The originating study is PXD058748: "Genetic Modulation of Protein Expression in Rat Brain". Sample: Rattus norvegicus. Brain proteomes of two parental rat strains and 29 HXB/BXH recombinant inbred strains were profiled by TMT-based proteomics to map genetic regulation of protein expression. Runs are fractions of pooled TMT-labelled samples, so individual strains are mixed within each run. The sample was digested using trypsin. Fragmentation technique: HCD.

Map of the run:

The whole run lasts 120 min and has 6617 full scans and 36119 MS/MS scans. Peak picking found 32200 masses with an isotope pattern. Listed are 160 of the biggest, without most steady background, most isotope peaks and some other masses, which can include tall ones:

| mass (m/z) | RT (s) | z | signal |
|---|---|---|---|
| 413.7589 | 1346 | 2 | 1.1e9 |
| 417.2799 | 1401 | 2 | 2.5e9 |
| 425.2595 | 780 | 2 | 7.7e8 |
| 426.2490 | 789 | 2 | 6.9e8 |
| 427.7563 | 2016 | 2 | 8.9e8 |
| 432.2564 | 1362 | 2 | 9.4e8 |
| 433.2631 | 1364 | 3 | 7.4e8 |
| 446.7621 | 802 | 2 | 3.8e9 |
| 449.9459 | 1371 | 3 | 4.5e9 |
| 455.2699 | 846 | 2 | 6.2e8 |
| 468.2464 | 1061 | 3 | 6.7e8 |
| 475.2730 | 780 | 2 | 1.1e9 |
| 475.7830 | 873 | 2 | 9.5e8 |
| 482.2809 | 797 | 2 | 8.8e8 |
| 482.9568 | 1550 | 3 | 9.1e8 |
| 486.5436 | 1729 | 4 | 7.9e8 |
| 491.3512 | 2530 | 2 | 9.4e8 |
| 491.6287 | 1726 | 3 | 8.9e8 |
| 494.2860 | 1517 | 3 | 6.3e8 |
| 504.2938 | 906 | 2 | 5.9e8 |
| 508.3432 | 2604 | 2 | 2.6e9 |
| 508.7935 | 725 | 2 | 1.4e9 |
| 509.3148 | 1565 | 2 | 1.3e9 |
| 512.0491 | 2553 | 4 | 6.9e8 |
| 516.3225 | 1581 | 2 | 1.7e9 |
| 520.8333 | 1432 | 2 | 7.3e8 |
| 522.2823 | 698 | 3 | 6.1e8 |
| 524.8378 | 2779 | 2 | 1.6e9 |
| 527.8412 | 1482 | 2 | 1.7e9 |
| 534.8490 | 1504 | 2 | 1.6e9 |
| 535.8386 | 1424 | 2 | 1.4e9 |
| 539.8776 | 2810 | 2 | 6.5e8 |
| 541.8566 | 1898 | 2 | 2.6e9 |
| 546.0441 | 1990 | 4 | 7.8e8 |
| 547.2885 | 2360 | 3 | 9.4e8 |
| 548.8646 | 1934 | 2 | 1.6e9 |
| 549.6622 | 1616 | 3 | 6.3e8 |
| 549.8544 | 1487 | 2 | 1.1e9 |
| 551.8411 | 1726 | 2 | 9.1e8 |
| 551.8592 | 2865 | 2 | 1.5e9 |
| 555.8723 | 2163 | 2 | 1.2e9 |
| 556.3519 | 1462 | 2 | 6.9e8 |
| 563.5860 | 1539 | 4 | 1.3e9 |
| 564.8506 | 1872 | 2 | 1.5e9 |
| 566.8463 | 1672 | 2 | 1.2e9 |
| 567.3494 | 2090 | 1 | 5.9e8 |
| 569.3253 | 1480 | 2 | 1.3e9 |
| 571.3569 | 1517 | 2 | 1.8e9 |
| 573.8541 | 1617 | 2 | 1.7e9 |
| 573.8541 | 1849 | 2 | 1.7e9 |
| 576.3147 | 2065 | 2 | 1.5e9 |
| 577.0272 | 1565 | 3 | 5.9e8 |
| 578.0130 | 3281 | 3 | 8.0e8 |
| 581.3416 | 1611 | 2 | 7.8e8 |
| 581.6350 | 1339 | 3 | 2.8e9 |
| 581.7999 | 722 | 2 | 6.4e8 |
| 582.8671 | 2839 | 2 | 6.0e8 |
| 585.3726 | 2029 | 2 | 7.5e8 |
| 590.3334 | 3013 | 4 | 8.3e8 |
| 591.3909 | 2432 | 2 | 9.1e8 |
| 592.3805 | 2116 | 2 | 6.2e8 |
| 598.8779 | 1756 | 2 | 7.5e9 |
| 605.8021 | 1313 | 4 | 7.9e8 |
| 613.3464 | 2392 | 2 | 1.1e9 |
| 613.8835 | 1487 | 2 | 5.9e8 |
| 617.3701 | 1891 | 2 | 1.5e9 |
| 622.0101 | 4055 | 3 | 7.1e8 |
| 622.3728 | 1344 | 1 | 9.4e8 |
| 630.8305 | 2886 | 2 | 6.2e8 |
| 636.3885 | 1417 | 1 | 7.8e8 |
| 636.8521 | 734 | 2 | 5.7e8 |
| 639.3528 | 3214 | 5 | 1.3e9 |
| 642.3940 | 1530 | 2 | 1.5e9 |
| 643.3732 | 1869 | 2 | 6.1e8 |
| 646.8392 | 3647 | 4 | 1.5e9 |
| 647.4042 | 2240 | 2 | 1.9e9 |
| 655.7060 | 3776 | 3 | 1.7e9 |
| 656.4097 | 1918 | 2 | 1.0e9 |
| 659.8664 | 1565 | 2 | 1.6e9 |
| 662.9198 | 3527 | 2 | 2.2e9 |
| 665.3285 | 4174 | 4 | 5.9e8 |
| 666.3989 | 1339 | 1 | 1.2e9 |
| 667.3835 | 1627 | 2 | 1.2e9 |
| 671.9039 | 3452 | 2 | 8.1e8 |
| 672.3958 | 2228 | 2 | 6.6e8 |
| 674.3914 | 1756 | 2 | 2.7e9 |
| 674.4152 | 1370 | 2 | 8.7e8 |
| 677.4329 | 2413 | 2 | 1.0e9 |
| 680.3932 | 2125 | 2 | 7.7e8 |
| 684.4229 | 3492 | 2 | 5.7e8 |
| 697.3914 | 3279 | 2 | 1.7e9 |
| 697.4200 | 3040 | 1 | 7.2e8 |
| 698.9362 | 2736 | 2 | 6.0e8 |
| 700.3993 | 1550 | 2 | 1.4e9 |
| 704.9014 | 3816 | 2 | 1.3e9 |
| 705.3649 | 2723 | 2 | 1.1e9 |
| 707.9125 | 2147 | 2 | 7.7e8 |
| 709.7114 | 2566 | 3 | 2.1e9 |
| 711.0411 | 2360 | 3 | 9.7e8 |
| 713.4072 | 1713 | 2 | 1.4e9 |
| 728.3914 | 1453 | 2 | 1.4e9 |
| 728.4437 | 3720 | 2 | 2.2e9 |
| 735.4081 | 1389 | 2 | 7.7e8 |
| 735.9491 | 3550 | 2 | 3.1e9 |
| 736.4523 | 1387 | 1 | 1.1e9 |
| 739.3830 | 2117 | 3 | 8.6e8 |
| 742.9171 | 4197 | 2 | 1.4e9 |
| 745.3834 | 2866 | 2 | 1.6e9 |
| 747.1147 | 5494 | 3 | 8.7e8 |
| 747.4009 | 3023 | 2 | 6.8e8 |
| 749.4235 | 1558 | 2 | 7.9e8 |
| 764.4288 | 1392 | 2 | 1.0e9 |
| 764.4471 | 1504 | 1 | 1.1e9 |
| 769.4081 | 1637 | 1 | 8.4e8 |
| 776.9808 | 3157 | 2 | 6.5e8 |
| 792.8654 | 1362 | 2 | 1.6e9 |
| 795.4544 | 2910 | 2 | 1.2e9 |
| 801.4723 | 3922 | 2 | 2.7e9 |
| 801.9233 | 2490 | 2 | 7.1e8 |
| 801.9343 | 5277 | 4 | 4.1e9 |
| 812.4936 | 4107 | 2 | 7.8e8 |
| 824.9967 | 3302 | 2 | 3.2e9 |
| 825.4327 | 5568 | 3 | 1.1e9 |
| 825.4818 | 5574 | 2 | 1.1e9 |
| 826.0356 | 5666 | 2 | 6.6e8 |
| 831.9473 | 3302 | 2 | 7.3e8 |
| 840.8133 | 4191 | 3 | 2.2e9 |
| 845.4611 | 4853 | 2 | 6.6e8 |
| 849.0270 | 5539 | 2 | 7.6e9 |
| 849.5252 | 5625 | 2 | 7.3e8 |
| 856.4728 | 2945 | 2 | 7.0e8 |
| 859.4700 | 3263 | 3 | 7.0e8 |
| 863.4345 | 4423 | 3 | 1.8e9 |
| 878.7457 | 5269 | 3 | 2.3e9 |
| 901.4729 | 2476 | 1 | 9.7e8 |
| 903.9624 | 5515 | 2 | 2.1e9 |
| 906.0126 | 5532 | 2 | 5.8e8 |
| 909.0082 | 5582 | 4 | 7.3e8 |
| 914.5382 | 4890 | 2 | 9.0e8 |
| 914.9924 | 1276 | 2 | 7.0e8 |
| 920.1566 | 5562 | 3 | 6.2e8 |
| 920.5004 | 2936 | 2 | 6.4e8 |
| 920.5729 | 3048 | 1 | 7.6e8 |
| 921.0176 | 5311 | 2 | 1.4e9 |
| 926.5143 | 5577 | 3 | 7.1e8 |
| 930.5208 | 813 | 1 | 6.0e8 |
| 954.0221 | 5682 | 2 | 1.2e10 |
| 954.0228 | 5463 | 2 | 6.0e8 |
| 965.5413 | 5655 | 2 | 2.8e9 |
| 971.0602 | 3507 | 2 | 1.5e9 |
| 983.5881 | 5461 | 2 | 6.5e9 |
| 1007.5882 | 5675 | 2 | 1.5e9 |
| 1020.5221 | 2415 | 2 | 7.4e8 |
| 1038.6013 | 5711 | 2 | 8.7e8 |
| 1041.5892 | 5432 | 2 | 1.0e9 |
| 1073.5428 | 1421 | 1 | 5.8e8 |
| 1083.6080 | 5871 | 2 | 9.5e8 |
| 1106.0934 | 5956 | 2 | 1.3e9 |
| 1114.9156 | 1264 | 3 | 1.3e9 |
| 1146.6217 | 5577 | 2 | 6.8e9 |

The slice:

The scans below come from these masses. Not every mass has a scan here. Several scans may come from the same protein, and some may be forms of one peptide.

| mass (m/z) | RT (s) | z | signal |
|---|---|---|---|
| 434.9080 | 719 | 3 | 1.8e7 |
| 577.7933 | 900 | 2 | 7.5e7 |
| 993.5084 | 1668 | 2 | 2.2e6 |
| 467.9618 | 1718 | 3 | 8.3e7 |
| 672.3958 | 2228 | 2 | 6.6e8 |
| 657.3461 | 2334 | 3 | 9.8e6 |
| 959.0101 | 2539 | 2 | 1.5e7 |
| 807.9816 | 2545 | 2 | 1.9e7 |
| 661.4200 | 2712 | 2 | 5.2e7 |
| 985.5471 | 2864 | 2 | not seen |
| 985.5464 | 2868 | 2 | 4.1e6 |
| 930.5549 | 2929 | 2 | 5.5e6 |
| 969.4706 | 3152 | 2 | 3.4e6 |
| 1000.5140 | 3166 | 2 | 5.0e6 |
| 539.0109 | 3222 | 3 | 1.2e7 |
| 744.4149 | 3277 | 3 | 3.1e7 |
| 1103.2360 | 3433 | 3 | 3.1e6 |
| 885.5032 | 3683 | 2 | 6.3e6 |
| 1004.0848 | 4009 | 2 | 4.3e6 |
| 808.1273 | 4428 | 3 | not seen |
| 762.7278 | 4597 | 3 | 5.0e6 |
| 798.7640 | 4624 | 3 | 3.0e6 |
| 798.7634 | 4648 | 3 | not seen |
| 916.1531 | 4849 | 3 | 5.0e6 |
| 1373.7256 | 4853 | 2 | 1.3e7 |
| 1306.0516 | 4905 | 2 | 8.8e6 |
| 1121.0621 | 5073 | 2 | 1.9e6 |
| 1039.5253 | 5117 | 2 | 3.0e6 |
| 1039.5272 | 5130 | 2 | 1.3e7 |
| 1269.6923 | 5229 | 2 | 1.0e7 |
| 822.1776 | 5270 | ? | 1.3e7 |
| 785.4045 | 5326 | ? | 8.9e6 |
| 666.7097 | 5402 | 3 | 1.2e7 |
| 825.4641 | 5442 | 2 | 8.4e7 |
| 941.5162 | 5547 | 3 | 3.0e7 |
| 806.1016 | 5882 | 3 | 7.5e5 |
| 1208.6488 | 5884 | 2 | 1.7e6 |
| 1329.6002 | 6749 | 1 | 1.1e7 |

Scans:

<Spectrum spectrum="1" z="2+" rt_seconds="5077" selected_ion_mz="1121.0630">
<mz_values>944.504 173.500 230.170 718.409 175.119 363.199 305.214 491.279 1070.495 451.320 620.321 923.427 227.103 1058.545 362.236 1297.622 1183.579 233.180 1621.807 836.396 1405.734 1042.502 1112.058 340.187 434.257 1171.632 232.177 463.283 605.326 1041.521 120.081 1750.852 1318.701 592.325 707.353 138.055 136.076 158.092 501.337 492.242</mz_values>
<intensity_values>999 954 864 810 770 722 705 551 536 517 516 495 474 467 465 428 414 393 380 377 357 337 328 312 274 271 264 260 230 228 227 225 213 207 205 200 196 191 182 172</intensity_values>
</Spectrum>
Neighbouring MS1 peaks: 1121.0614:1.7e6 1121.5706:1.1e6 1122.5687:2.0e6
Assignment: [+304.2071]-GEESESFLNPELLETSR (0.99)
Ion assignments: 175.12 (y1), 363.20 (y3), 492.24 (y4), 605.33 (y5), 718.41 (y6), 944.50 (y8), 1058.55 (y9), 1171.63 (y10), 1318.70 (y11), 1405.73 (y12), 1621.81 (y14), 1750.85 (y15), 362.24 (b1), 491.28 (b2), 620.32 (b3), 707.35 (b4), 836.40 (b5), 923.43 (b6), 1070.50 (b7), 1183.58 (b8), 1297.62 (b9), 158.09 (y1-NH3), 1041.52 (y9-NH3), 463.28 (a2), 592.33 (a3), 1042.50 (a7), 1112.06 (parent-H2O^2), 227.10 (PE internal), 340.19 (PEL internal), 120.08 (Imm-F), 305.21 (cleaved tag)

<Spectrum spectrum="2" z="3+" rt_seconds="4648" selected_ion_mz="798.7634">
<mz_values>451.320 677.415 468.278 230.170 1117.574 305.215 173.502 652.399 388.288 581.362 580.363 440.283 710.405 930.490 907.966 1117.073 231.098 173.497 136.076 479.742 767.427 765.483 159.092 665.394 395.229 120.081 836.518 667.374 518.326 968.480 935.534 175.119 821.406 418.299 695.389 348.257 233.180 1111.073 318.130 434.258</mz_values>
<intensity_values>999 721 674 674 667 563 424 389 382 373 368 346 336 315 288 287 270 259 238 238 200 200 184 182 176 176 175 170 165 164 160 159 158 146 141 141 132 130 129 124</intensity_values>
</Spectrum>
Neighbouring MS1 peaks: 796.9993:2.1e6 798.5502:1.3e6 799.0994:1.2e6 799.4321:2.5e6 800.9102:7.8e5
Assignment: [+304.2071]-YLEGYVATLNRDDEK[+304.2071] (0.99)
Ion assignments: 451.32 (y1), 580.36 (y2), 695.39 (y3), 468.28 (b1), 581.36 (b2), 710.41 (b3), 767.43 (b4), 930.49 (b5), 907.97 (b13^2), 440.28 (a1), 136.08 (Imm-Y), 305.22 (cleaved tag)

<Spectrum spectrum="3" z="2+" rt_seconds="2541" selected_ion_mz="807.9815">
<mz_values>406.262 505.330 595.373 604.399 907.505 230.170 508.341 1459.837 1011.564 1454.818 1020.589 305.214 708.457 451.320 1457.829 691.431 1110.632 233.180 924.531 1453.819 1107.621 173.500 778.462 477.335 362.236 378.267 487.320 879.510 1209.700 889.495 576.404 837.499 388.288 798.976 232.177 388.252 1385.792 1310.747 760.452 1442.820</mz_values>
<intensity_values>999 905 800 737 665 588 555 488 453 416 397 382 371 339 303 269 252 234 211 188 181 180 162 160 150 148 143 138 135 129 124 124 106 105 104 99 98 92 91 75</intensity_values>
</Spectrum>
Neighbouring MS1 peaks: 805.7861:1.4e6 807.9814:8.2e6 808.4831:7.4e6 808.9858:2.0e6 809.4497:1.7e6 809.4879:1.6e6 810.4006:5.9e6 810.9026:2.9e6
Assignment: [+304.2071]-TVVSSEISGK[+304.2071] (0.99)
Ion assignments: 451.32 (y1), 508.34 (y2), 595.37 (y3), 708.46 (y4), 837.50 (y5), 924.53 (y6), 1011.56 (y7), 1110.63 (y8), 1209.70 (y9), 406.26 (b1), 505.33 (b2), 604.40 (b3), 691.43 (b4), 778.46 (b5), 907.51 (b6), 1020.59 (b7), 1107.62 (b8), 487.32 (b2-H2O), 760.45 (b5-H2O), 889.50 (b6-H2O), 378.27 (a1), 477.34 (a2), 576.40 (a3), 879.51 (a6), 798.98 (parent-H2O^2), 305.21 (cleaved tag)

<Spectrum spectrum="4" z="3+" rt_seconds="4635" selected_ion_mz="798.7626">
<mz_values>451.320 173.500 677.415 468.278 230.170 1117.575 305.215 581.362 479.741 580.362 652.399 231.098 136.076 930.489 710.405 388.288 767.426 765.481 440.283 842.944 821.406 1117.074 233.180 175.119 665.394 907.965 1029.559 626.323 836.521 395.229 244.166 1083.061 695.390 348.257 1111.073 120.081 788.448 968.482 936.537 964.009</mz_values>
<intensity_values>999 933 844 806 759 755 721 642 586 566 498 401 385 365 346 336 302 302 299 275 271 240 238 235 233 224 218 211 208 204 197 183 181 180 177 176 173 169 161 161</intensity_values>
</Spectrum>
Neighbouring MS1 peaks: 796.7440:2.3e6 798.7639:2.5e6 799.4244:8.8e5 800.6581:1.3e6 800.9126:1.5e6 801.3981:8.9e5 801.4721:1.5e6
The same precursor as scan 2 and at about the same time. Shared peaks include scan 2's b2, b3, b4, b5, b13^2, y1, y2 and y3.
Assignment: [+304.2071]-YLEGYVATLNRDDEK[+304.2071] (0.99)
Ion assignments: 451.32 (y1), 580.36 (y2), 695.39 (y3), 842.94 (y12^2), 964.01 (y14^2), 468.28 (b1), 581.36 (b2), 710.41 (b3), 767.43 (b4), 930.49 (b5), 1029.56 (b6), 907.97 (b13^2), 440.28 (a1), 136.08 (Imm-Y), 305.22 (cleaved tag)

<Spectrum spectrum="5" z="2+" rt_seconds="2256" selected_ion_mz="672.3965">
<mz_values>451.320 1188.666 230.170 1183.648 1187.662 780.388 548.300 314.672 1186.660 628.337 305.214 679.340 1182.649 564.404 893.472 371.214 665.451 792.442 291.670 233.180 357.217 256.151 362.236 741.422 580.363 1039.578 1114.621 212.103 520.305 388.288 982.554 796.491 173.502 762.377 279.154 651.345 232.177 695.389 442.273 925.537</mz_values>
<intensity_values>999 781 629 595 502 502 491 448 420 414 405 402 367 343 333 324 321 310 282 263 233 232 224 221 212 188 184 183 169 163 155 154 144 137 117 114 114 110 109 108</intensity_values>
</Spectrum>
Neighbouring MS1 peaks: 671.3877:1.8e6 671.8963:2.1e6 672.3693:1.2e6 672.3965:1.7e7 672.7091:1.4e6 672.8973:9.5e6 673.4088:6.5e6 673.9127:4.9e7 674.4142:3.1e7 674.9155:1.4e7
Assignment: [+304.2071]-GGEMTLK[+304.2071] (0.99)
Ion assignments: 451.32 (y1), 564.40 (y2), 665.45 (y3), 796.49 (y4), 925.54 (y5), 982.55 (y6), 362.24 (b1), 548.30 (b3), 679.34 (b4), 780.39 (b5), 893.47 (b6), 762.38 (b5-H2O), 520.31 (a3), 651.35 (a4), 305.21 (cleaved tag)

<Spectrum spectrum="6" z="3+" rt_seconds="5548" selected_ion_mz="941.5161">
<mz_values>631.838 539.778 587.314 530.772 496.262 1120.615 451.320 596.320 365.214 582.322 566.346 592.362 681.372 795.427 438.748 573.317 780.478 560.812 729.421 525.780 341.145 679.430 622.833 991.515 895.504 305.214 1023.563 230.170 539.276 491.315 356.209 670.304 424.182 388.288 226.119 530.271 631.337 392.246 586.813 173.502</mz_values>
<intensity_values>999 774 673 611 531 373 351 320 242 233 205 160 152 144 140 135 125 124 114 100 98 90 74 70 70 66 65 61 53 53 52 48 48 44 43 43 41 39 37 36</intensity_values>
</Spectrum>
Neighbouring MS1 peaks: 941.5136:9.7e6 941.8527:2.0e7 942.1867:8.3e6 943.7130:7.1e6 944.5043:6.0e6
Assignment: [+304.2071]-SVTHFDSLAVIDIPGADTLDK[+304.2071] (0.99)
Ion assignments: 451.32 (y1), 566.35 (y2), 679.43 (y3), 780.48 (y4), 895.50 (y5), 1023.56 (y7), 1120.62 (y8), 560.81 (y8^2), 392.25 (b1), 491.32 (b2), 592.36 (b3), 729.42 (b4), 365.21 (b4^2), 438.75 (b5^2), 991.52 (b6), 496.26 (b6^2), 539.78 (b7^2), 596.32 (b8^2), 631.84 (b9^2), 681.37 (b10^2), 795.43 (b12^2), 356.21 (b4-H2O^2), 530.77 (b7-H2O^2), 587.31 (b8-H2O^2), 622.83 (b9-H2O^2), 226.12 (PGA internal), 341.15 (PGAD internal), 305.21 (cleaved tag)

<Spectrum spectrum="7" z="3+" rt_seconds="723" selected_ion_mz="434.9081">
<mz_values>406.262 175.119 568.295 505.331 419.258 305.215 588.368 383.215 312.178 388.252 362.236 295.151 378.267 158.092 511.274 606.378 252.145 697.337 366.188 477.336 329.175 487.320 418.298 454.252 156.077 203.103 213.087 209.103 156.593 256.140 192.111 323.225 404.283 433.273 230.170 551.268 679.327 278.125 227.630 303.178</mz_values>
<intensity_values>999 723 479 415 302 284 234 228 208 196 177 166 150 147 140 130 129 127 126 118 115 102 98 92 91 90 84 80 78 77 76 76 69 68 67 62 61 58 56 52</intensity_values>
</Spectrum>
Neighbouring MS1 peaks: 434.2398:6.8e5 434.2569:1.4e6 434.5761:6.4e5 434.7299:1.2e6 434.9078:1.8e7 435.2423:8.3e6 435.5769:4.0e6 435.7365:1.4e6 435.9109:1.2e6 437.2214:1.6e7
Assignment: [+304.2071]-TVTEGGAAHR (0.99)
Ion assignments: 175.12 (y1), 312.18 (y2), 156.59 (y2^2), 383.22 (y3), 192.11 (y3^2), 454.25 (y4), 227.63 (y4^2), 511.27 (y5), 256.14 (y5^2), 568.30 (y6), 697.34 (y7), 406.26 (b1), 505.33 (b2), 606.38 (b3), 158.09 (y1-NH3), 295.15 (y2-NH3), 366.19 (y3-NH3), 551.27 (y6-NH3), 679.33 (y7-H2O), 487.32 (b2-H2O), 588.37 (b3-H2O), 378.27 (a1), 477.34 (a2), 209.10 (AH internal), 305.22 (cleaved tag)

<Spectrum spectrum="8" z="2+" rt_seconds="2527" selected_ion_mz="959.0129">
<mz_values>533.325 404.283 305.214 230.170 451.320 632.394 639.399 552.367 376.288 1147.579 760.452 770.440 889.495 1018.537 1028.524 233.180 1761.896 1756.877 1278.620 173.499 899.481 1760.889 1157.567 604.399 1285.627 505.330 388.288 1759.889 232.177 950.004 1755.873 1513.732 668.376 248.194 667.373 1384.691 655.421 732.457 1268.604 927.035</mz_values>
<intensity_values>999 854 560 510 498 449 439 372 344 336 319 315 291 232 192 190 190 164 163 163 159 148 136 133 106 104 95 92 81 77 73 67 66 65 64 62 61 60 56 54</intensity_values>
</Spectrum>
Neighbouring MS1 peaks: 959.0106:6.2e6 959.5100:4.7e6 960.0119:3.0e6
Assignment: [+304.2071]-VEVQEEEMSTK[+304.2071] (0.99)
Ion assignments: 451.32 (y1), 552.37 (y2), 639.40 (y3), 770.44 (y4), 899.48 (y5), 1028.52 (y6), 1157.57 (y7), 1285.63 (y8), 1384.69 (y9), 1513.73 (y10), 404.28 (b1), 533.33 (b2), 632.39 (b3), 760.45 (b4), 889.50 (b5), 1018.54 (b6), 1147.58 (b7), 1278.62 (b8), 1268.60 (y8-NH3), 376.29 (a1), 505.33 (a2), 604.40 (a3), 732.46 (a4), 950.00 (parent-H2O^2), 305.21 (cleaved tag)

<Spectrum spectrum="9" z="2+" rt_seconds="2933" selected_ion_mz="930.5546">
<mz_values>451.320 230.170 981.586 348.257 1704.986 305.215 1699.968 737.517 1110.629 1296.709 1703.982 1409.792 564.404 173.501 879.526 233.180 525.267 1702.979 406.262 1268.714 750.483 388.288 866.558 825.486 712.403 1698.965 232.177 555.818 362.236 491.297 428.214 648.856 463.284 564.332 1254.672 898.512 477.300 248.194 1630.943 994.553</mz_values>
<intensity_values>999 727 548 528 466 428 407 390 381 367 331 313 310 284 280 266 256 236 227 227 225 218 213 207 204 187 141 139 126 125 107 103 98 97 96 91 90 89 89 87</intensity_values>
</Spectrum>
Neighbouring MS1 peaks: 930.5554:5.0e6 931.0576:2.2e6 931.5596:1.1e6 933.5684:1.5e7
Assignment: [+304.2071]-K[+304.2071]EDEWIK[+304.2071] (0.99)
Ion assignments: 451.32 (y1), 564.40 (y2), 750.48 (y3), 879.53 (y4), 994.55 (y5), 737.52 (b1), 866.56 (b2), 981.59 (b3), 1110.63 (b4), 555.82 (b4^2), 1296.71 (b5), 648.86 (b5^2), 1409.79 (b6), 1268.71 (a5), 305.22 (cleaved tag)

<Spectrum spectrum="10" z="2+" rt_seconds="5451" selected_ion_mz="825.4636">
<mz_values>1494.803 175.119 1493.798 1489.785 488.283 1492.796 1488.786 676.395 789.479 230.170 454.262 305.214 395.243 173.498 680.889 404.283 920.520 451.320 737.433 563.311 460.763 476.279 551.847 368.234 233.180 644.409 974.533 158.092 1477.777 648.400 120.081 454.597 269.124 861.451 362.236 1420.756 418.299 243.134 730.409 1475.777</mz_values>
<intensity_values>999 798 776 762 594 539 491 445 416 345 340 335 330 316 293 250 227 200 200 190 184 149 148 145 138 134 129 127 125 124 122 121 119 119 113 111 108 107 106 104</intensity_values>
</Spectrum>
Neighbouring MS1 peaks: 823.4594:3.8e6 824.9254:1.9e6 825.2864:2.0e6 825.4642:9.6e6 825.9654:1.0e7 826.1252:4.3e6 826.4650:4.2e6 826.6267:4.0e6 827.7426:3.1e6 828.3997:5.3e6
Assignment: [+304.2071]-GNSIIMLEALER (0.99)
Ion assignments: 175.12 (y1), 488.28 (y4), 730.41 (y6), 861.45 (y7), 974.53 (y8), 362.24 (b1), 476.28 (b2), 563.31 (b3), 676.40 (b4), 789.48 (b5), 920.52 (b6), 158.09 (y1-NH3), 648.40 (a4), 305.21 (cleaved tag)

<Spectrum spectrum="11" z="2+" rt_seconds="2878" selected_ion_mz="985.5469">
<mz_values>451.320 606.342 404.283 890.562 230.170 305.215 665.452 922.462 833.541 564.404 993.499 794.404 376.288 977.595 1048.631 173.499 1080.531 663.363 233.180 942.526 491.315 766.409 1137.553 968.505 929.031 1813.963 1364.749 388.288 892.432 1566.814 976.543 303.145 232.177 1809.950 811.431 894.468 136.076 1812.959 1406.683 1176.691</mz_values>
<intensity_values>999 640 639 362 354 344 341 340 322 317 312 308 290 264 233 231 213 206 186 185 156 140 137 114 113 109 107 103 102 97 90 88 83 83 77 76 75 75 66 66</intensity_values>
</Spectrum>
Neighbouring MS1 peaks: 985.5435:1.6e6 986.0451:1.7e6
Assignment: [+304.2071]-VSDGMQASGPATLK[+304.2071] (0.99)
Ion assignments: 451.32 (y1), 564.40 (y2), 665.45 (y3), 833.54 (y5), 890.56 (y6), 977.60 (y7), 1048.63 (y8), 1176.69 (y9), 1364.75 (y11), 1566.81 (y13), 404.28 (b1), 491.32 (b2), 606.34 (b3), 663.36 (b4), 794.40 (b5), 922.46 (b6), 993.50 (b7), 1080.53 (b8), 1137.55 (b9), 1406.68 (b12), 376.29 (a1), 766.41 (a5), 894.47 (a6), 976.54 (parent-H2O^2), 305.22 (cleaved tag)

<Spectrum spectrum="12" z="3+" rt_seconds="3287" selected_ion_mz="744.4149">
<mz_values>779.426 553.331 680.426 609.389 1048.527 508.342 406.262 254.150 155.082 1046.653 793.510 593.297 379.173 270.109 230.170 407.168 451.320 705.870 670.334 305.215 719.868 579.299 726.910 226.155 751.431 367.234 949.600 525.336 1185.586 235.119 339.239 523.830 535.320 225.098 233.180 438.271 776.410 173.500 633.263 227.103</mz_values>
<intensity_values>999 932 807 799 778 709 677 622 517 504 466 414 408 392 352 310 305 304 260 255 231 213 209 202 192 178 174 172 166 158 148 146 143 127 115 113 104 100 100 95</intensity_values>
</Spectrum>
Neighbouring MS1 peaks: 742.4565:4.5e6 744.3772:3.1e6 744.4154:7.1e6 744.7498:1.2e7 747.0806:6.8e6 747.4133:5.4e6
Assignment: [+304.2071]-TFPEPGDHPGVLATGK[+304.2071] (0.99)
Ion assignments: 451.32 (y1), 508.34 (y2), 609.39 (y3), 680.43 (y4), 793.51 (y5), 949.60 (y7), 1046.65 (y8), 523.83 (y8^2), 726.91 (y12^2), 406.26 (b1), 553.33 (b2), 779.43 (b4), 1048.53 (b7), 1185.59 (b8), 593.30 (b8^2), 670.33 (b10^2), 719.87 (b11^2), 776.41 (b12^2), 535.32 (b2-H2O), 525.34 (a2), 751.43 (a4), 155.08 (PG internal), 227.10 (PE internal), 235.12 (HP internal), 254.15 (PGV internal), 270.11 (PGD internal), 367.23 (PGVL internal), 407.17 (PGDH internal), 438.27 (PGVLA internal), 633.26 (PEPGDH internal), 305.22 (cleaved tag)

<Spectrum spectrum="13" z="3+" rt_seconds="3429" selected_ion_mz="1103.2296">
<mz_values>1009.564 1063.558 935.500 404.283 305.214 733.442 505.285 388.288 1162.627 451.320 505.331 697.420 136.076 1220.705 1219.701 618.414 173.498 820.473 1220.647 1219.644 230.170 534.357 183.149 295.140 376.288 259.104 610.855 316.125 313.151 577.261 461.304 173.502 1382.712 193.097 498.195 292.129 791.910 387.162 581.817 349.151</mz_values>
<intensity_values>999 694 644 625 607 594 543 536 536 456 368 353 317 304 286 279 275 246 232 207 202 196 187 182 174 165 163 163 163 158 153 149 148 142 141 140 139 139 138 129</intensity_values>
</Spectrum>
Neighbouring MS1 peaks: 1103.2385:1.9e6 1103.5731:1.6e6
Assignment: [+304.2071]-VTLDSDQVGYQAGSNGQPLPSQYM[+15.9949]K[+304.2071] (0.99)
Ion assignments: 451.32 (y1), 791.91 (y11^2), 404.28 (b1), 505.33 (b2), 618.41 (b3), 733.44 (b4), 820.47 (b5), 935.50 (b6), 1063.56 (b7), 1162.63 (b8), 1219.64 (b9), 1382.71 (b10), 534.36 (y2-CH4SO), 697.42 (y3-CH4SO), 1009.56 (y6-CH4SO), 1219.70 (y8-CH4SO), 376.29 (a1), 259.10 (GSN internal), 292.13 (YQ internal), 295.14 (PSQ-H2O internal), 313.15 (PSQ internal), 316.13 (GSNG internal), 349.15 (GYQ internal), 387.16 (SNGQ internal), 136.08 (Imm-Y), 305.21 (cleaved tag), 1220.65 (b9 iso1), 1220.71 (y8-CH4SO iso1)

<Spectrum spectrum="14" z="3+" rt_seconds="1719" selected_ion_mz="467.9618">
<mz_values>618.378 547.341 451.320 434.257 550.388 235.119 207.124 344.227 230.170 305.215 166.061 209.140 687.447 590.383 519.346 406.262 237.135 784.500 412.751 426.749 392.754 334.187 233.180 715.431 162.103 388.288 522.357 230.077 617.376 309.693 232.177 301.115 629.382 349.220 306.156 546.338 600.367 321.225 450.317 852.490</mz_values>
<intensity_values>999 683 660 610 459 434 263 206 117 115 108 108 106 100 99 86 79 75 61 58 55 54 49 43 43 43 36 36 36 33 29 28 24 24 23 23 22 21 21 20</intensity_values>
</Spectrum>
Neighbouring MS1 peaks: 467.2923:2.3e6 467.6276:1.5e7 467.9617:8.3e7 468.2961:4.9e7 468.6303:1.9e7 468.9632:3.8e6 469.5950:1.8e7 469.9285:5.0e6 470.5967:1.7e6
Assignment: [+304.2071]-ELAPHVK[+304.2071] (0.99)
Ion assignments: 451.32 (y1), 550.39 (y2), 687.45 (y3), 344.23 (y3^2), 784.50 (y4), 392.75 (y4^2), 434.26 (b1), 547.34 (b2), 618.38 (b3), 715.43 (b4), 852.49 (b5), 426.75 (b5^2), 600.37 (b3-H2O), 406.26 (a1), 519.35 (a2), 590.38 (a3), 207.12 (PH-CO internal), 209.14 (HV-CO internal), 235.12 (PH internal), 237.14 (HV internal), 306.16 (APH internal), 334.19 (PHV internal), 305.22 (cleaved tag)

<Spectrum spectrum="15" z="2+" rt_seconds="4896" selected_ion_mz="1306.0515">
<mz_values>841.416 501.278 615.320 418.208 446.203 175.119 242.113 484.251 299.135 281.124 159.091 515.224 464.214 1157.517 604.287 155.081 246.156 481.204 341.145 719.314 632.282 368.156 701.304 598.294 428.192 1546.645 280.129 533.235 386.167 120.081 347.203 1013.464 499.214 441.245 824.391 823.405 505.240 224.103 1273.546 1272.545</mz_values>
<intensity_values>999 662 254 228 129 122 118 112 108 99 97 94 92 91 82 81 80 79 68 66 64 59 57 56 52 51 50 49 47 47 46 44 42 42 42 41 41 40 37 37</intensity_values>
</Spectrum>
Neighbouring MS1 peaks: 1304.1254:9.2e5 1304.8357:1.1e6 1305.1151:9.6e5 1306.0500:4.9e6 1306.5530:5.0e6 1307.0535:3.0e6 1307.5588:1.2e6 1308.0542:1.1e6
Assignment: [+42.0106]-ASPGSGFWSFGSEDGSGDPENPGTAR (0.90)
Ion assignments: 175.12 (y1), 246.16 (y2), 347.20 (y3), 501.28 (y5), 615.32 (y6), 841.42 (y8), 1013.46 (y10), 1157.52 (y12), 1272.55 (y13), 701.30 (y14^2), 499.21 (b6), 484.25 (y5-NH3), 598.29 (y6-NH3), 823.41 (y8-H2O), 824.39 (y8-NH3), 280.13 (b3-H2O), 481.20 (b6-H2O), 155.08 (PG internal), 224.10 (SPG-H2O internal), 242.11 (SPG internal), 299.14 (PGSG internal), 341.15 (PEN internal), 446.20 (PGSGF internal), 632.28 (PGSGFW internal), 120.08 (Imm-F), 159.09 (Imm-W), 1273.55 (y13 iso1)

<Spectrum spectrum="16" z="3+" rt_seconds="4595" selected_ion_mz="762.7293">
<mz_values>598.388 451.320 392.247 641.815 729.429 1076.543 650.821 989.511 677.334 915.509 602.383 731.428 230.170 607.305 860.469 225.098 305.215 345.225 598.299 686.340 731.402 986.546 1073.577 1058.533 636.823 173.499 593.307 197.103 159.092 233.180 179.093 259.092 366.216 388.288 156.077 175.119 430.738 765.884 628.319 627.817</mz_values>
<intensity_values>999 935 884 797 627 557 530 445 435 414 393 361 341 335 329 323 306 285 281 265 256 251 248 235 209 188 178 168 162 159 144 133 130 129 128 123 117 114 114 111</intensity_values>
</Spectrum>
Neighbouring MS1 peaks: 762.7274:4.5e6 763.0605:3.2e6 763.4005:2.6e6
Assignment: [+304.2071]-SPLEEESHSAWMFK[+304.2071] (0.99)
Ion assignments: 451.32 (y1), 598.39 (y2), 729.43 (y3), 915.51 (y4), 986.55 (y5), 1073.58 (y6), 392.25 (b1), 602.38 (b3), 731.43 (b4), 860.47 (b5), 989.51 (b6), 1076.54 (b7), 607.31 (b8^2), 650.82 (b9^2), 686.34 (b10^2), 1058.53 (b7-H2O), 598.30 (b8-H2O^2), 641.82 (b9-H2O^2), 677.33 (b10-H2O^2), 197.10 (SH-CO internal), 225.10 (SH internal), 259.09 (EE internal), 159.09 (Imm-W), 305.22 (cleaved tag)

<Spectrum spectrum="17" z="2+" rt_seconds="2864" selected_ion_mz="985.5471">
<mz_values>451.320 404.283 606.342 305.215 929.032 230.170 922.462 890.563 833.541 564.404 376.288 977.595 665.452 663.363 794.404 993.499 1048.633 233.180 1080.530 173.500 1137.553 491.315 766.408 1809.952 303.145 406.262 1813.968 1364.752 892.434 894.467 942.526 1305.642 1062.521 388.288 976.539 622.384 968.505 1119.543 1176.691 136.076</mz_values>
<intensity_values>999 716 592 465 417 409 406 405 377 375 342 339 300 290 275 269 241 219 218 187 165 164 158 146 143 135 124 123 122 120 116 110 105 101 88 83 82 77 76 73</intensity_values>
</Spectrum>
The same precursor as scan 11 and at about the same time. Shared peaks include that scan's y2, y3, y5, y6, y7, y8, y9 and y11.
Assignment: [+304.2071]-VSDGMQASGPATLK[+304.2071] (0.99)
Ion assignments: 451.32 (y1), 564.40 (y2), 665.45 (y3), 833.54 (y5), 890.56 (y6), 977.60 (y7), 1048.63 (y8), 1176.69 (y9), 1364.75 (y11), 404.28 (b1), 491.32 (b2), 606.34 (b3), 663.36 (b4), 794.40 (b5), 922.46 (b6), 993.50 (b7), 1080.53 (b8), 1137.55 (b9), 1305.64 (b11), 1062.52 (b8-H2O), 1119.54 (b9-H2O), 376.29 (a1), 766.41 (a5), 894.47 (a6), 976.54 (parent-H2O^2), 305.22 (cleaved tag)

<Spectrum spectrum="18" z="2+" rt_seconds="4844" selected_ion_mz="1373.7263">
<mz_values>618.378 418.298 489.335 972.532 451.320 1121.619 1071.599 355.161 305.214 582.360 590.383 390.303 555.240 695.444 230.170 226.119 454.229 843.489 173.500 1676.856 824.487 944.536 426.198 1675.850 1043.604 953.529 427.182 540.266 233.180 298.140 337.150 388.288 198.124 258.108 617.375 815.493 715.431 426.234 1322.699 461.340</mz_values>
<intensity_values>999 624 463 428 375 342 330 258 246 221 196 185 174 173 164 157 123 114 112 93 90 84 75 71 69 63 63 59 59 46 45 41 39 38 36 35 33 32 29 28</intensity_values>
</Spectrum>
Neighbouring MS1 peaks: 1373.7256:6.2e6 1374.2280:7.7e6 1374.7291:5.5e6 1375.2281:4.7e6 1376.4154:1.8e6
Assignment: [+304.2071]-LAEPQEVPQEAEPAEELMK[+304.2071] (0.99)
Ion assignments: 451.32 (y1), 582.36 (y2), 695.44 (y3), 824.49 (y4), 953.53 (y5), 1121.62 (y7), 1675.85 (y12), 418.30 (b1), 489.34 (b2), 618.38 (b3), 715.43 (b4), 843.49 (b5), 972.53 (b6), 1071.60 (b7), 390.30 (a1), 461.34 (a2), 590.38 (a3), 815.49 (a5), 944.54 (a6), 1043.60 (a7), 198.12 (PQ-CO internal), 226.12 (PQ internal), 258.11 (QE internal), 298.14 (AEP internal), 337.15 (EPQ-H2O internal), 355.16 (EPQ internal), 426.20 (AEPQ internal), 427.18 (EAEP internal), 454.23 (PQEV internal), 540.27 (PAEEL internal), 555.24 (PQEAE internal), 305.21 (cleaved tag), 1676.86 (y12 iso1)

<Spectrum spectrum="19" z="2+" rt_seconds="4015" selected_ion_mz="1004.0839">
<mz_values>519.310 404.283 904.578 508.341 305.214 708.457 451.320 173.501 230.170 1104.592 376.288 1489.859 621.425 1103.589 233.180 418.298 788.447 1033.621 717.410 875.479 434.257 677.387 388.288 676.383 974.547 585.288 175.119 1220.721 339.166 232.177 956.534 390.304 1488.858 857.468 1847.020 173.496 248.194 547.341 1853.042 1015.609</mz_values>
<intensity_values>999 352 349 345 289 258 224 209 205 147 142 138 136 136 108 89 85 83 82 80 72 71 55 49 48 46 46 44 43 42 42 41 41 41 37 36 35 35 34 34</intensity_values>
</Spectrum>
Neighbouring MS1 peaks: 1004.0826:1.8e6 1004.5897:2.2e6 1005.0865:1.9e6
Assignment: [+304.2071]-VDPTASVEPVSLGK[+304.2071] (0.99)
Ion assignments: 451.32 (y1), 508.34 (y2), 621.43 (y3), 708.46 (y4), 904.58 (y6), 1033.62 (y7), 1488.86 (y12), 404.28 (b1), 519.31 (b2), 717.41 (b4), 788.45 (b5), 875.48 (b6), 974.55 (b7), 1103.59 (b8), 1015.61 (y7-H2O), 857.47 (b6-H2O), 956.53 (b7-H2O), 376.29 (a1), 585.29 (PTASVE internal), 305.21 (cleaved tag), 1104.59 (b8 iso1)

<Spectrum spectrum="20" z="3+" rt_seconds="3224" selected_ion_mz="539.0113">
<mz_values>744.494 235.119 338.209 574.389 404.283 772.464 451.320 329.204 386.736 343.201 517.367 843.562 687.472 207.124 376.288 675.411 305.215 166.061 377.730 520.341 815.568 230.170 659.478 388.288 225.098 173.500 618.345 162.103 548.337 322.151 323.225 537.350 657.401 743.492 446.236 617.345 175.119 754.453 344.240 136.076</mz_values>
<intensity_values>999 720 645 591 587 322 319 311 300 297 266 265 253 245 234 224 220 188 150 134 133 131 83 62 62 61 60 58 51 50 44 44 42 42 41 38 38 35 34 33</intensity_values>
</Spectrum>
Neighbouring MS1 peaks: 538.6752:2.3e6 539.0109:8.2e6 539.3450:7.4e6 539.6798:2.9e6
Assignment: [+304.2071]-VIGLGVPHSK[+304.2071] (0.99)
Ion assignments: 451.32 (y1), 675.41 (y3), 338.21 (y3^2), 772.46 (y4), 386.74 (y4^2), 404.28 (b1), 517.37 (b2), 574.39 (b3), 687.47 (b4), 744.49 (b5), 843.56 (b6), 520.34 (y2-H2O), 657.40 (y3-H2O), 329.20 (y3-H2O^2), 754.45 (y4-H2O), 377.73 (y4-H2O^2), 376.29 (a1), 659.48 (a4), 815.57 (a6), 207.12 (PH-CO internal), 225.10 (HS internal), 235.12 (PH internal), 322.15 (PHS internal), 305.22 (cleaved tag)

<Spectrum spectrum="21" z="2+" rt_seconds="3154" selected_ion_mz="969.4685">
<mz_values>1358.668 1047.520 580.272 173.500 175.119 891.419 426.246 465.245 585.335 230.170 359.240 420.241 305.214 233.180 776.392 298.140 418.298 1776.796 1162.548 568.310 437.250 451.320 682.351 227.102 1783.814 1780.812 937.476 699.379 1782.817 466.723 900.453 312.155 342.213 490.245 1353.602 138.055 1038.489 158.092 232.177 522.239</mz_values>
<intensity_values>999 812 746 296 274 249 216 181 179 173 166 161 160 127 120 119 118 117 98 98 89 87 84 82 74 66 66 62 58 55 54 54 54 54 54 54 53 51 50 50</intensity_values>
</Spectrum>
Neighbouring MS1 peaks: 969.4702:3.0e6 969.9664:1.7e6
Assignment: [+304.2071]-C[+57.0215]DPVDFSNNPEALR (0.99)
Ion assignments: 175.12 (y1), 359.24 (y3), 585.34 (y5), 699.38 (y6), 900.45 (y8), 1047.52 (y9), 1162.55 (y10), 1358.67 (y12), 465.25 (b1), 580.27 (b2), 776.39 (b4), 891.42 (b5), 1038.49 (b6), 1353.60 (b9), 158.09 (y1-NH3), 342.21 (y3-NH3), 568.31 (y5-NH3), 682.35 (y6-NH3), 437.25 (a1), 227.10 (PE internal), 298.14 (PEA internal), 312.16 (DPV internal), 305.21 (cleaved tag)

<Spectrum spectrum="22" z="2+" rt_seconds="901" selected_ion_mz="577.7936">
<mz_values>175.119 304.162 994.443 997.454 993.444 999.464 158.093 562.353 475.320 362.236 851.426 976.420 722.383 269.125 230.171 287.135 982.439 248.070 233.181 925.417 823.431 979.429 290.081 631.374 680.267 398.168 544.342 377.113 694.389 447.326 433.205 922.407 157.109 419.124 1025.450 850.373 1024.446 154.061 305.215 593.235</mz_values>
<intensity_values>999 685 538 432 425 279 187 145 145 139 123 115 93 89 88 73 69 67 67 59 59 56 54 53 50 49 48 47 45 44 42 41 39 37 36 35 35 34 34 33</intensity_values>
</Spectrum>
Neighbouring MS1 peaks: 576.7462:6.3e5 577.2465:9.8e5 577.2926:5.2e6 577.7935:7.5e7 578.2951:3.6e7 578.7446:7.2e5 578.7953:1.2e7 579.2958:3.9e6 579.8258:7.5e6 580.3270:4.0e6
Assignment: [+304.2071]-GLSC[+57.0215]EER (0.99)
Ion assignments: 175.12 (y1), 304.16 (y2), 433.21 (y3), 593.24 (y4), 680.27 (y5), 362.24 (b1), 475.32 (b2), 562.35 (b3), 722.38 (b4), 851.43 (b5), 157.11 (y1-H2O), 158.09 (y1-NH3), 287.14 (y2-NH3), 544.34 (b3-H2O), 447.33 (a2), 694.39 (a4), 823.43 (a5), 248.07 (SC[+57.0215] internal), 290.08 (C[+57.0215]E internal), 377.11 (SC[+57.0215]E internal), 419.12 (C[+57.0215]EE internal), 305.22 (cleaved tag)

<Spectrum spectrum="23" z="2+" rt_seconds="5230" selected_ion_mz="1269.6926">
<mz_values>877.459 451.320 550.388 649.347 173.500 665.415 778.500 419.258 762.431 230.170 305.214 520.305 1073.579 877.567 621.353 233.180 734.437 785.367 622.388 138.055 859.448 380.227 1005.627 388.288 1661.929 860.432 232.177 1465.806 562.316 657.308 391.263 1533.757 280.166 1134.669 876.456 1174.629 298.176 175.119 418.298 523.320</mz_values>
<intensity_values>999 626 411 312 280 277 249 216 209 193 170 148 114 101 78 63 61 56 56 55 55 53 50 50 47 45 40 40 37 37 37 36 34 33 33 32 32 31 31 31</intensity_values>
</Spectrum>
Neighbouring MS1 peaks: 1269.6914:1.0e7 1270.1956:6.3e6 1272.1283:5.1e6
Assignment: [+304.2071]-NTELDPVTTEEQVLDVK[+304.2071] (0.99)
Ion assignments: 451.32 (y1), 550.39 (y2), 665.42 (y3), 778.50 (y4), 877.57 (y5), 1005.63 (y6), 1134.67 (y7), 1465.81 (y10), 1661.93 (y12), 419.26 (b1), 520.31 (b2), 649.35 (b3), 762.43 (b4), 877.46 (b5), 1073.58 (b7), 1174.63 (b8), 1533.76 (b11), 859.45 (b5-H2O), 860.43 (b5-NH3), 391.26 (a1), 621.35 (a3), 734.44 (a4), 280.17 (PVT-H2O internal), 298.18 (PVT internal), 657.31 (PVTTEE internal), 305.21 (cleaved tag)

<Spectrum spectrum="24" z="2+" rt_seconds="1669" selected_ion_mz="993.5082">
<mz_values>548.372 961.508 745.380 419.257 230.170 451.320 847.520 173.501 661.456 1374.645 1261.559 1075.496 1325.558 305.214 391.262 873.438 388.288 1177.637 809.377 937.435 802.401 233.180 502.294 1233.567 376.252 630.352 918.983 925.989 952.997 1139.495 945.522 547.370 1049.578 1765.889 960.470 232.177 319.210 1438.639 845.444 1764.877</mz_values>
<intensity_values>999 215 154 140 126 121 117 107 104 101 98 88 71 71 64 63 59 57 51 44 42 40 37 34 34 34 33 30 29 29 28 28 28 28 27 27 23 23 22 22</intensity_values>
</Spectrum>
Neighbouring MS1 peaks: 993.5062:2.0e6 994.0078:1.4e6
Assignment: [+304.2071]-NM[+15.9949]QDGASDGEIPK[+304.2071] (0.99)
Ion assignments: 451.32 (y1), 548.37 (y2), 661.46 (y3), 847.52 (y5), 1049.58 (y7), 1177.64 (y9), 419.26 (b1), 809.38 (b4), 937.44 (b6), 1139.50 (b8), 1325.56 (b10), 1438.64 (b11), 945.52 (y6-NH3), 502.29 (b2-CH4SO), 630.35 (b3-CH4SO), 745.38 (b4-CH4SO), 802.40 (b5-CH4SO), 873.44 (b6-CH4SO), 960.47 (b7-CH4SO), 1075.50 (b8-CH4SO), 1261.56 (b10-CH4SO), 1374.65 (b11-CH4SO), 391.26 (a1), 961.51 (parent-CH4SO^2), 305.21 (cleaved tag)

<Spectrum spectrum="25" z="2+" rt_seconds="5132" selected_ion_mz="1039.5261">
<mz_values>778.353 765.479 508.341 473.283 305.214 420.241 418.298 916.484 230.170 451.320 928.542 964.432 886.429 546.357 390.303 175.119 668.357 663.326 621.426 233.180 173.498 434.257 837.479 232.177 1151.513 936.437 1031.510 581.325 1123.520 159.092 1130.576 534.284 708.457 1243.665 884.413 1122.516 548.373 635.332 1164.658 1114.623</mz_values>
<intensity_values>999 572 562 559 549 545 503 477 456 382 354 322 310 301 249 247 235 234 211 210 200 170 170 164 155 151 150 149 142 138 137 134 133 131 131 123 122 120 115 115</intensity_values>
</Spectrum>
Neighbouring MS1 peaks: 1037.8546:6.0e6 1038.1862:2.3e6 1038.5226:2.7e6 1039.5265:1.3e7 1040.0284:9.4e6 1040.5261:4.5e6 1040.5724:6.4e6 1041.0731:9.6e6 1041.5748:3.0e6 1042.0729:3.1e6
Assignment: [+304.2071]-DNEDWWYGSLGK[+304.2071] (0.99)
Ion assignments: 451.32 (y1), 508.34 (y2), 621.43 (y3), 708.46 (y4), 765.48 (y5), 928.54 (y6), 1114.62 (y7), 420.24 (b1), 534.28 (b2), 663.33 (b3), 778.35 (b4), 964.43 (b5), 635.33 (a3), 936.44 (a5), 159.09 (Imm-W), 305.21 (cleaved tag)

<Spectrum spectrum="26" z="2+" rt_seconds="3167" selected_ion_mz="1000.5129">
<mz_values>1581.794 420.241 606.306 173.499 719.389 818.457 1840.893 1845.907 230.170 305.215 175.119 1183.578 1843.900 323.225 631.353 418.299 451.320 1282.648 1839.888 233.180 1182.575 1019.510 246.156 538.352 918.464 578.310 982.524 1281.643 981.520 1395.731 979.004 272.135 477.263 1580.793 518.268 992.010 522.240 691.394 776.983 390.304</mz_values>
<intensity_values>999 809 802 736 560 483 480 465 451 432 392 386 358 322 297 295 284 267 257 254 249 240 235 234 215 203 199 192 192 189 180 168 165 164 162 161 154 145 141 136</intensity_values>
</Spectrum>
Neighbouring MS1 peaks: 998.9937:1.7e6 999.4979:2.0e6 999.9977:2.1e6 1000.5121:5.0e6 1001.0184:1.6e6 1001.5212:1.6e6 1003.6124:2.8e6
Assignment: [+304.2071]-DGEIVYTGTELTQNR (0.99)
Ion assignments: 175.12 (y1), 518.27 (y4), 631.35 (y5), 918.46 (y8), 1019.51 (y9), 1182.58 (y10), 1281.64 (y11), 1580.79 (y14), 420.24 (b1), 477.26 (b2), 606.31 (b3), 719.39 (b4), 818.46 (b5), 981.52 (b6), 272.14 (y2-NH3), 578.31 (a3), 691.39 (a4), 992.01 (parent-NH3^2), 305.22 (cleaved tag), 982.52 (b6 iso1), 1282.65 (y11 iso1)

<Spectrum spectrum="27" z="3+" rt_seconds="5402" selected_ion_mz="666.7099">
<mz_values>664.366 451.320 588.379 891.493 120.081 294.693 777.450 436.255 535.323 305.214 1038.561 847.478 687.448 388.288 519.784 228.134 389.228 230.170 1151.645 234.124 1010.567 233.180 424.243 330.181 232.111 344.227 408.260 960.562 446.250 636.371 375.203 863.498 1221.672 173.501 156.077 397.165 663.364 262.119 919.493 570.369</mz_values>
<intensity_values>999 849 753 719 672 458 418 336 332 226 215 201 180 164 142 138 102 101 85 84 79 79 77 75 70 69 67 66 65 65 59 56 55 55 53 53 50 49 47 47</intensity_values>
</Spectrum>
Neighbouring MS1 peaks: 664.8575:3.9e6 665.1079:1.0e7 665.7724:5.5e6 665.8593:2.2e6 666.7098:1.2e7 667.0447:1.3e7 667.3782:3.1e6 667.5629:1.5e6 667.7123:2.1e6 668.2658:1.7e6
Assignment: [+304.2071]-MVEINFLC[+57.0215]VHK[+304.2071] (0.99)
Ion assignments: 451.32 (y1), 588.38 (y2), 294.69 (y2^2), 687.45 (y3), 344.23 (y3^2), 847.48 (y4), 424.24 (y4^2), 960.56 (y5), 1221.67 (y7), 436.26 (b1), 535.32 (b2), 664.37 (b3), 777.45 (b4), 891.49 (b5), 1038.56 (b6), 1151.65 (b7), 570.37 (y2-H2O), 408.26 (a1), 636.37 (a3), 863.50 (a5), 1010.57 (a6), 228.13 (IN internal), 234.12 (NF-CO internal), 262.12 (NF internal), 375.20 (INF internal), 397.17 (C[+57.0215]VH internal), 120.08 (Imm-F), 305.21 (cleaved tag)

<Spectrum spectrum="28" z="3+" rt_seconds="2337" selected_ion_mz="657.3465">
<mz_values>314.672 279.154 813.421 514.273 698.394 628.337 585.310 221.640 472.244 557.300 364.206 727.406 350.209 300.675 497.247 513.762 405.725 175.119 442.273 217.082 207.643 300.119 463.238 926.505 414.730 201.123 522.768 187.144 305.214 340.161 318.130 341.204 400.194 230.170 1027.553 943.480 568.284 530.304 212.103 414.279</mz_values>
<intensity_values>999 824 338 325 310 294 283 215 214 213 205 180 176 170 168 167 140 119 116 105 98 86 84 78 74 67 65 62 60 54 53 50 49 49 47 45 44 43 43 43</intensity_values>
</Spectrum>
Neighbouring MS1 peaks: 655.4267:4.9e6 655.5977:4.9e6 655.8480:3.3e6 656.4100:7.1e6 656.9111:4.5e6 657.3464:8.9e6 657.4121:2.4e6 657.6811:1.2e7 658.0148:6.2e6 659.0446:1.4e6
Assignment: [+304.2071]-HDAVTDTIDIAPNQR (0.99)
Ion assignments: 175.12 (y1), 514.27 (y4), 585.31 (y5), 698.39 (y6), 813.42 (y7), 926.51 (y8), 1027.55 (y9), 442.27 (b1), 221.64 (b1^2), 557.30 (b2), 279.15 (b2^2), 628.34 (b3), 314.67 (b3^2), 727.41 (b4), 364.21 (b4^2), 414.73 (b5^2), 943.48 (b6), 472.24 (b6^2), 522.77 (b7^2), 400.19 (y3-NH3), 497.25 (y4-NH3), 568.28 (y5-NH3), 405.73 (b5-H2O^2), 463.24 (b6-H2O^2), 513.76 (b7-H2O^2), 414.28 (a1), 201.12 (VT internal), 212.10 (PN internal), 217.08 (TD internal), 300.12 (TDT-H2O internal), 318.13 (TDT internal), 340.16 (PNQ internal), 305.21 (cleaved tag)

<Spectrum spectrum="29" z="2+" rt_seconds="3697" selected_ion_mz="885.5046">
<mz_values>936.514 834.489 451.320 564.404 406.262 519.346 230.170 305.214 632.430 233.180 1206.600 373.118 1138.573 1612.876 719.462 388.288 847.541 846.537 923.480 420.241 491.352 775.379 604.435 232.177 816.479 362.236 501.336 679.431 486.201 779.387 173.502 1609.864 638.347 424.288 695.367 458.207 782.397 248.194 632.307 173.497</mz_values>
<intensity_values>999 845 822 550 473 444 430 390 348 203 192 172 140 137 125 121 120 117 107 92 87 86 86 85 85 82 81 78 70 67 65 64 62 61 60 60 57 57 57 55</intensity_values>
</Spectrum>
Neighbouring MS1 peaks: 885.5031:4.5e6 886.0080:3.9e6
Assignment: [+304.2071]-TLISDPC[+57.0215]DIK[+304.2071] (0.99)
Ion assignments: 451.32 (y1), 564.40 (y2), 679.43 (y3), 936.51 (y5), 1138.57 (y7), 406.26 (b1), 519.35 (b2), 632.43 (b3), 719.46 (b4), 834.49 (b5), 1206.60 (b8), 501.34 (b2-H2O), 816.48 (b5-H2O), 491.35 (a2), 604.44 (a3), 373.12 (DPC[+57.0215] internal), 486.20 (PC[+57.0215]DI internal), 305.21 (cleaved tag)

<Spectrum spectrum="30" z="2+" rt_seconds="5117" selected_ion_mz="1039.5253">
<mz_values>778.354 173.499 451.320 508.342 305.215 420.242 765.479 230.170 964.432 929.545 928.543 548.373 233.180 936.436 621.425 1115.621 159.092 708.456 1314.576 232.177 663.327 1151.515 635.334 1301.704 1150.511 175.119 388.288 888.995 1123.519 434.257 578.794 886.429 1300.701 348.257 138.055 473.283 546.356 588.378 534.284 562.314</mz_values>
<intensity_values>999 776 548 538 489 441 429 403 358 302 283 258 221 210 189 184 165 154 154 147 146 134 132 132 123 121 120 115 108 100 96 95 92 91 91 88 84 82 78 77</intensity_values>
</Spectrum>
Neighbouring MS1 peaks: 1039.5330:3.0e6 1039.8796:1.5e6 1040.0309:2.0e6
Same precursor as scan 25 and at about the same time. The peaks in common include that scan's b4, b5, y1, y2, y3, y4, y5 and y6.
Assignment: [+304.2071]-DNEDWWYGSLGK[+304.2071] (0.99)
Ion assignments: 451.32 (y1), 508.34 (y2), 621.43 (y3), 708.46 (y4), 765.48 (y5), 928.54 (y6), 1300.70 (y8), 420.24 (b1), 534.28 (b2), 663.33 (b3), 778.35 (b4), 964.43 (b5), 1150.51 (b6), 635.33 (a3), 936.44 (a5), 159.09 (Imm-W), 305.22 (cleaved tag), 929.55 (y6 iso1), 1151.52 (b6 iso1), 1301.70 (y8 iso1)

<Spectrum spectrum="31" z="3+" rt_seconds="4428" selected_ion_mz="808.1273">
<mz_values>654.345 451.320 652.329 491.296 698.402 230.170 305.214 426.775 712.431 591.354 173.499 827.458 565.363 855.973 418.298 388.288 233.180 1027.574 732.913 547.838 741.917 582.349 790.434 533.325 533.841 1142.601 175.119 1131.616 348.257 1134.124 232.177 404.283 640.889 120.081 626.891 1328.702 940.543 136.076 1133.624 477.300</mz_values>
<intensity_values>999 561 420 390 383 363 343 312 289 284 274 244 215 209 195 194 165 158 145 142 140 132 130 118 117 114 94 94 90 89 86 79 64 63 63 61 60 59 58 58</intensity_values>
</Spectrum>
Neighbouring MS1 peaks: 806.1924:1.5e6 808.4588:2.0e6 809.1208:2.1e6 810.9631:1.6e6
Assignment: [+304.2071]-K[+304.2071]DEISVDSLDFNK[+304.2071] (0.99)
Ion assignments: 451.32 (y1), 565.36 (y2), 712.43 (y3), 827.46 (y4), 940.54 (y5), 1027.57 (y6), 1142.60 (y7), 1328.70 (y9), 426.78 (b2^2), 491.30 (b3^2), 547.84 (b4^2), 591.35 (b5^2), 640.89 (b6^2), 698.40 (b7^2), 741.92 (b8^2), 855.97 (b10^2), 582.35 (b5-H2O^2), 732.91 (b8-H2O^2), 120.08 (Imm-F), 305.21 (cleaved tag)

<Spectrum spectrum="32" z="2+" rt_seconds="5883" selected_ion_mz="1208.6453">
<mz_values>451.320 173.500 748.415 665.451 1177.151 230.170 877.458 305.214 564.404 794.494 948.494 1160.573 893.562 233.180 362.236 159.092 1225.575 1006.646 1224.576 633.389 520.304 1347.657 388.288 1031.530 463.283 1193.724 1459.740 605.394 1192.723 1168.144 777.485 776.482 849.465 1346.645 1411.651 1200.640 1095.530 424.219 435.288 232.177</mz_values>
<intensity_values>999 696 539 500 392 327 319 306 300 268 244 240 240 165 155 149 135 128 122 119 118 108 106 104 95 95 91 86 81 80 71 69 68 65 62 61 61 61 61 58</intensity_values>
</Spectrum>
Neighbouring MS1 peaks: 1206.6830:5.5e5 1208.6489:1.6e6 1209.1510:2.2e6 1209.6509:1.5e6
Assignment: [+304.2071]-GTGLDEAM[+15.9949]EWLVETLK[+304.2071] (0.99)
Ion assignments: 451.32 (y1), 564.40 (y2), 665.45 (y3), 794.49 (y4), 893.56 (y5), 1006.65 (y6), 1192.72 (y7), 362.24 (b1), 463.28 (b2), 520.30 (b3), 633.39 (b4), 748.42 (b5), 877.46 (b6), 948.49 (b7), 1095.53 (b8), 1224.58 (b9), 776.48 (y4-H2O), 1031.53 (b8-CH4SO), 1160.57 (b9-CH4SO), 1346.65 (b10-CH4SO), 1459.74 (b11-CH4SO), 435.29 (a2), 605.39 (a4), 849.47 (a6), 159.09 (Imm-W), 305.21 (cleaved tag), 1193.72 (y7 iso1), 1225.58 (b9 iso1)

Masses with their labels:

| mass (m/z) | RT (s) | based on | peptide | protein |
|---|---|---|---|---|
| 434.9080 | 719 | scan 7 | [+304.2071]-TVTEGGAAHR | Ppp1r9b |
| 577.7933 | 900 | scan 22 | [+304.2071]-GLSC[+57.0215]EER | Gdap1l1 |
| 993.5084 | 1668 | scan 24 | [+304.2071]-NM[+15.9949]QDGASDGEIPK[+304.2071] | Katnal1 |
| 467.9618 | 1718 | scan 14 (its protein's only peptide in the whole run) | [+304.2071]-ELAPHVK[+304.2071] | Spart (rests on one peptide) |
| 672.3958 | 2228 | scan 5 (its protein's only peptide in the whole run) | [+304.2071]-GGEMTLK[+304.2071] | Ndrg2 (rests on one peptide) |
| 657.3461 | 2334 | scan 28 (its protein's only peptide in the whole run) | [+304.2071]-HDAVTDTIDIAPNQR | Acvr1b (rests on one peptide) |
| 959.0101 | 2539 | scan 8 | [+304.2071]-VEVQEEEMSTK[+304.2071] | Akap12 |
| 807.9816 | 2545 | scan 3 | [+304.2071]-TVVSSEISGK[+304.2071] | Pik3cb |
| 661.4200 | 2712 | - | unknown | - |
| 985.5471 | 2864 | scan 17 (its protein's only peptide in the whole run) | [+304.2071]-VSDGMQASGPATLK[+304.2071] | Cspg4 (rests on one peptide) |
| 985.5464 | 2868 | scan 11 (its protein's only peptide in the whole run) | [+304.2071]-VSDGMQASGPATLK[+304.2071] | Cspg4 (rests on one peptide) |
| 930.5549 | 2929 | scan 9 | [+304.2071]-K[+304.2071]EDEWIK[+304.2071] | Usp14 |
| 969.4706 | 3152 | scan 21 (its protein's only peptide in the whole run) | [+304.2071]-C[+57.0215]DPVDFSNNPEALR | Elovl1 (rests on one peptide) |
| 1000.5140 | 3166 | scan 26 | [+304.2071]-DGEIVYTGTELTQNR | Herc2 |
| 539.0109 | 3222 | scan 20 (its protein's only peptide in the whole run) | [+304.2071]-VIGLGVPHSK[+304.2071] | Slc25a46 (rests on one peptide) |
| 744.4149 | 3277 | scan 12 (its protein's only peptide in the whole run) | [+304.2071]-TFPEPGDHPGVLATGK[+304.2071] | Uck1 (rests on one peptide) |
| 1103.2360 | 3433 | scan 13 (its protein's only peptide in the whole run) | [+304.2071]-VTLDSDQVGYQAGSNGQPLPSQYM[+15.9949]K[+304.2071] | Zfyve9 (rests on one peptide) |
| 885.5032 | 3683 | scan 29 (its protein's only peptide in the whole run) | [+304.2071]-TLISDPC[+57.0215]DIK[+304.2071] | Prmt3 (rests on one peptide) |
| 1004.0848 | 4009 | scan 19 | [+304.2071]-VDPTASVEPVSLGK[+304.2071] | Gprin1 |
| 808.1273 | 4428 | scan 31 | [+304.2071]-K[+304.2071]DEISVDSLDFNK[+304.2071] | Ppp2r2d (or a close relative) |
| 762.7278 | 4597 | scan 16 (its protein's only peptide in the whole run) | [+304.2071]-SPLEEESHSAWMFK[+304.2071] | KIAA1671 homolog (A0A0G2JZ88) (rests on one peptide) |
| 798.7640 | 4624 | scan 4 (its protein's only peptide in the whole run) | [+304.2071]-YLEGYVATLNRDDEK[+304.2071] | Prkg2 (rests on one peptide) |
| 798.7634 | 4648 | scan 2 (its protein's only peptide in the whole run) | [+304.2071]-YLEGYVATLNRDDEK[+304.2071] | Prkg2 (rests on one peptide) |
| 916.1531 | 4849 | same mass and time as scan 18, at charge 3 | [+304.2071]-LAEPQEVPQEAEPAEELMK[+304.2071] | Akap12 |
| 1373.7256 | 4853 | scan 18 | [+304.2071]-LAEPQEVPQEAEPAEELMK[+304.2071] | Akap12 |
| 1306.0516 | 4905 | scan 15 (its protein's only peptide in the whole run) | [+42.0106]-ASPGSGFWSFGSEDGSGDPENPGTAR | Gad2 (rests on one peptide) |
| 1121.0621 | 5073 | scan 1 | [+304.2071]-GEESESFLNPELLETSR | Rbbp6 |
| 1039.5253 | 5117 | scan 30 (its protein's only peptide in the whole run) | [+304.2071]-DNEDWWYGSLGK[+304.2071] | Ahi1 (rests on one peptide) |
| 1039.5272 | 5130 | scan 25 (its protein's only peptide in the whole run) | [+304.2071]-DNEDWWYGSLGK[+304.2071] | Ahi1 (rests on one peptide) |
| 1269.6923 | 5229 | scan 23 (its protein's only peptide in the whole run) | [+304.2071]-NTELDPVTTEEQVLDVK[+304.2071] | Mfn2 (rests on one peptide) |
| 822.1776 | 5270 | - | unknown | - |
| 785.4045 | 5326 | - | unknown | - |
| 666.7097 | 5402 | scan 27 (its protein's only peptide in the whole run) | [+304.2071]-MVEINFLC[+57.0215]VHK[+304.2071] | Nmt1 (rests on one peptide) |
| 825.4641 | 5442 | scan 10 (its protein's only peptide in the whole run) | [+304.2071]-GNSIIMLEALER | Snrpg (rests on one peptide) |
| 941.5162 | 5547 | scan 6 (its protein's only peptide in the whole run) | [+304.2071]-SVTHFDSLAVIDIPGADTLDK[+304.2071] | Acsl4 (rests on one peptide) |
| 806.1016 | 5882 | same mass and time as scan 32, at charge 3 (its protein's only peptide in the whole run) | [+304.2071]-GTGLDEAM[+15.9949]EWLVETLK[+304.2071] | Arl1 (rests on one peptide) |
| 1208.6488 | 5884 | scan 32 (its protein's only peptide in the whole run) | [+304.2071]-GTGLDEAM[+15.9949]EWLVETLK[+304.2071] | Arl1 (rests on one peptide) |
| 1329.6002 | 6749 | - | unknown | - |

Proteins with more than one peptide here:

- Scans 8 and 18: 2 peptides of A-kinase anchor protein 12 (Akap12, Q5QD51). These scans cover residues 433-451 and 1654-1664 of its 1687 residues.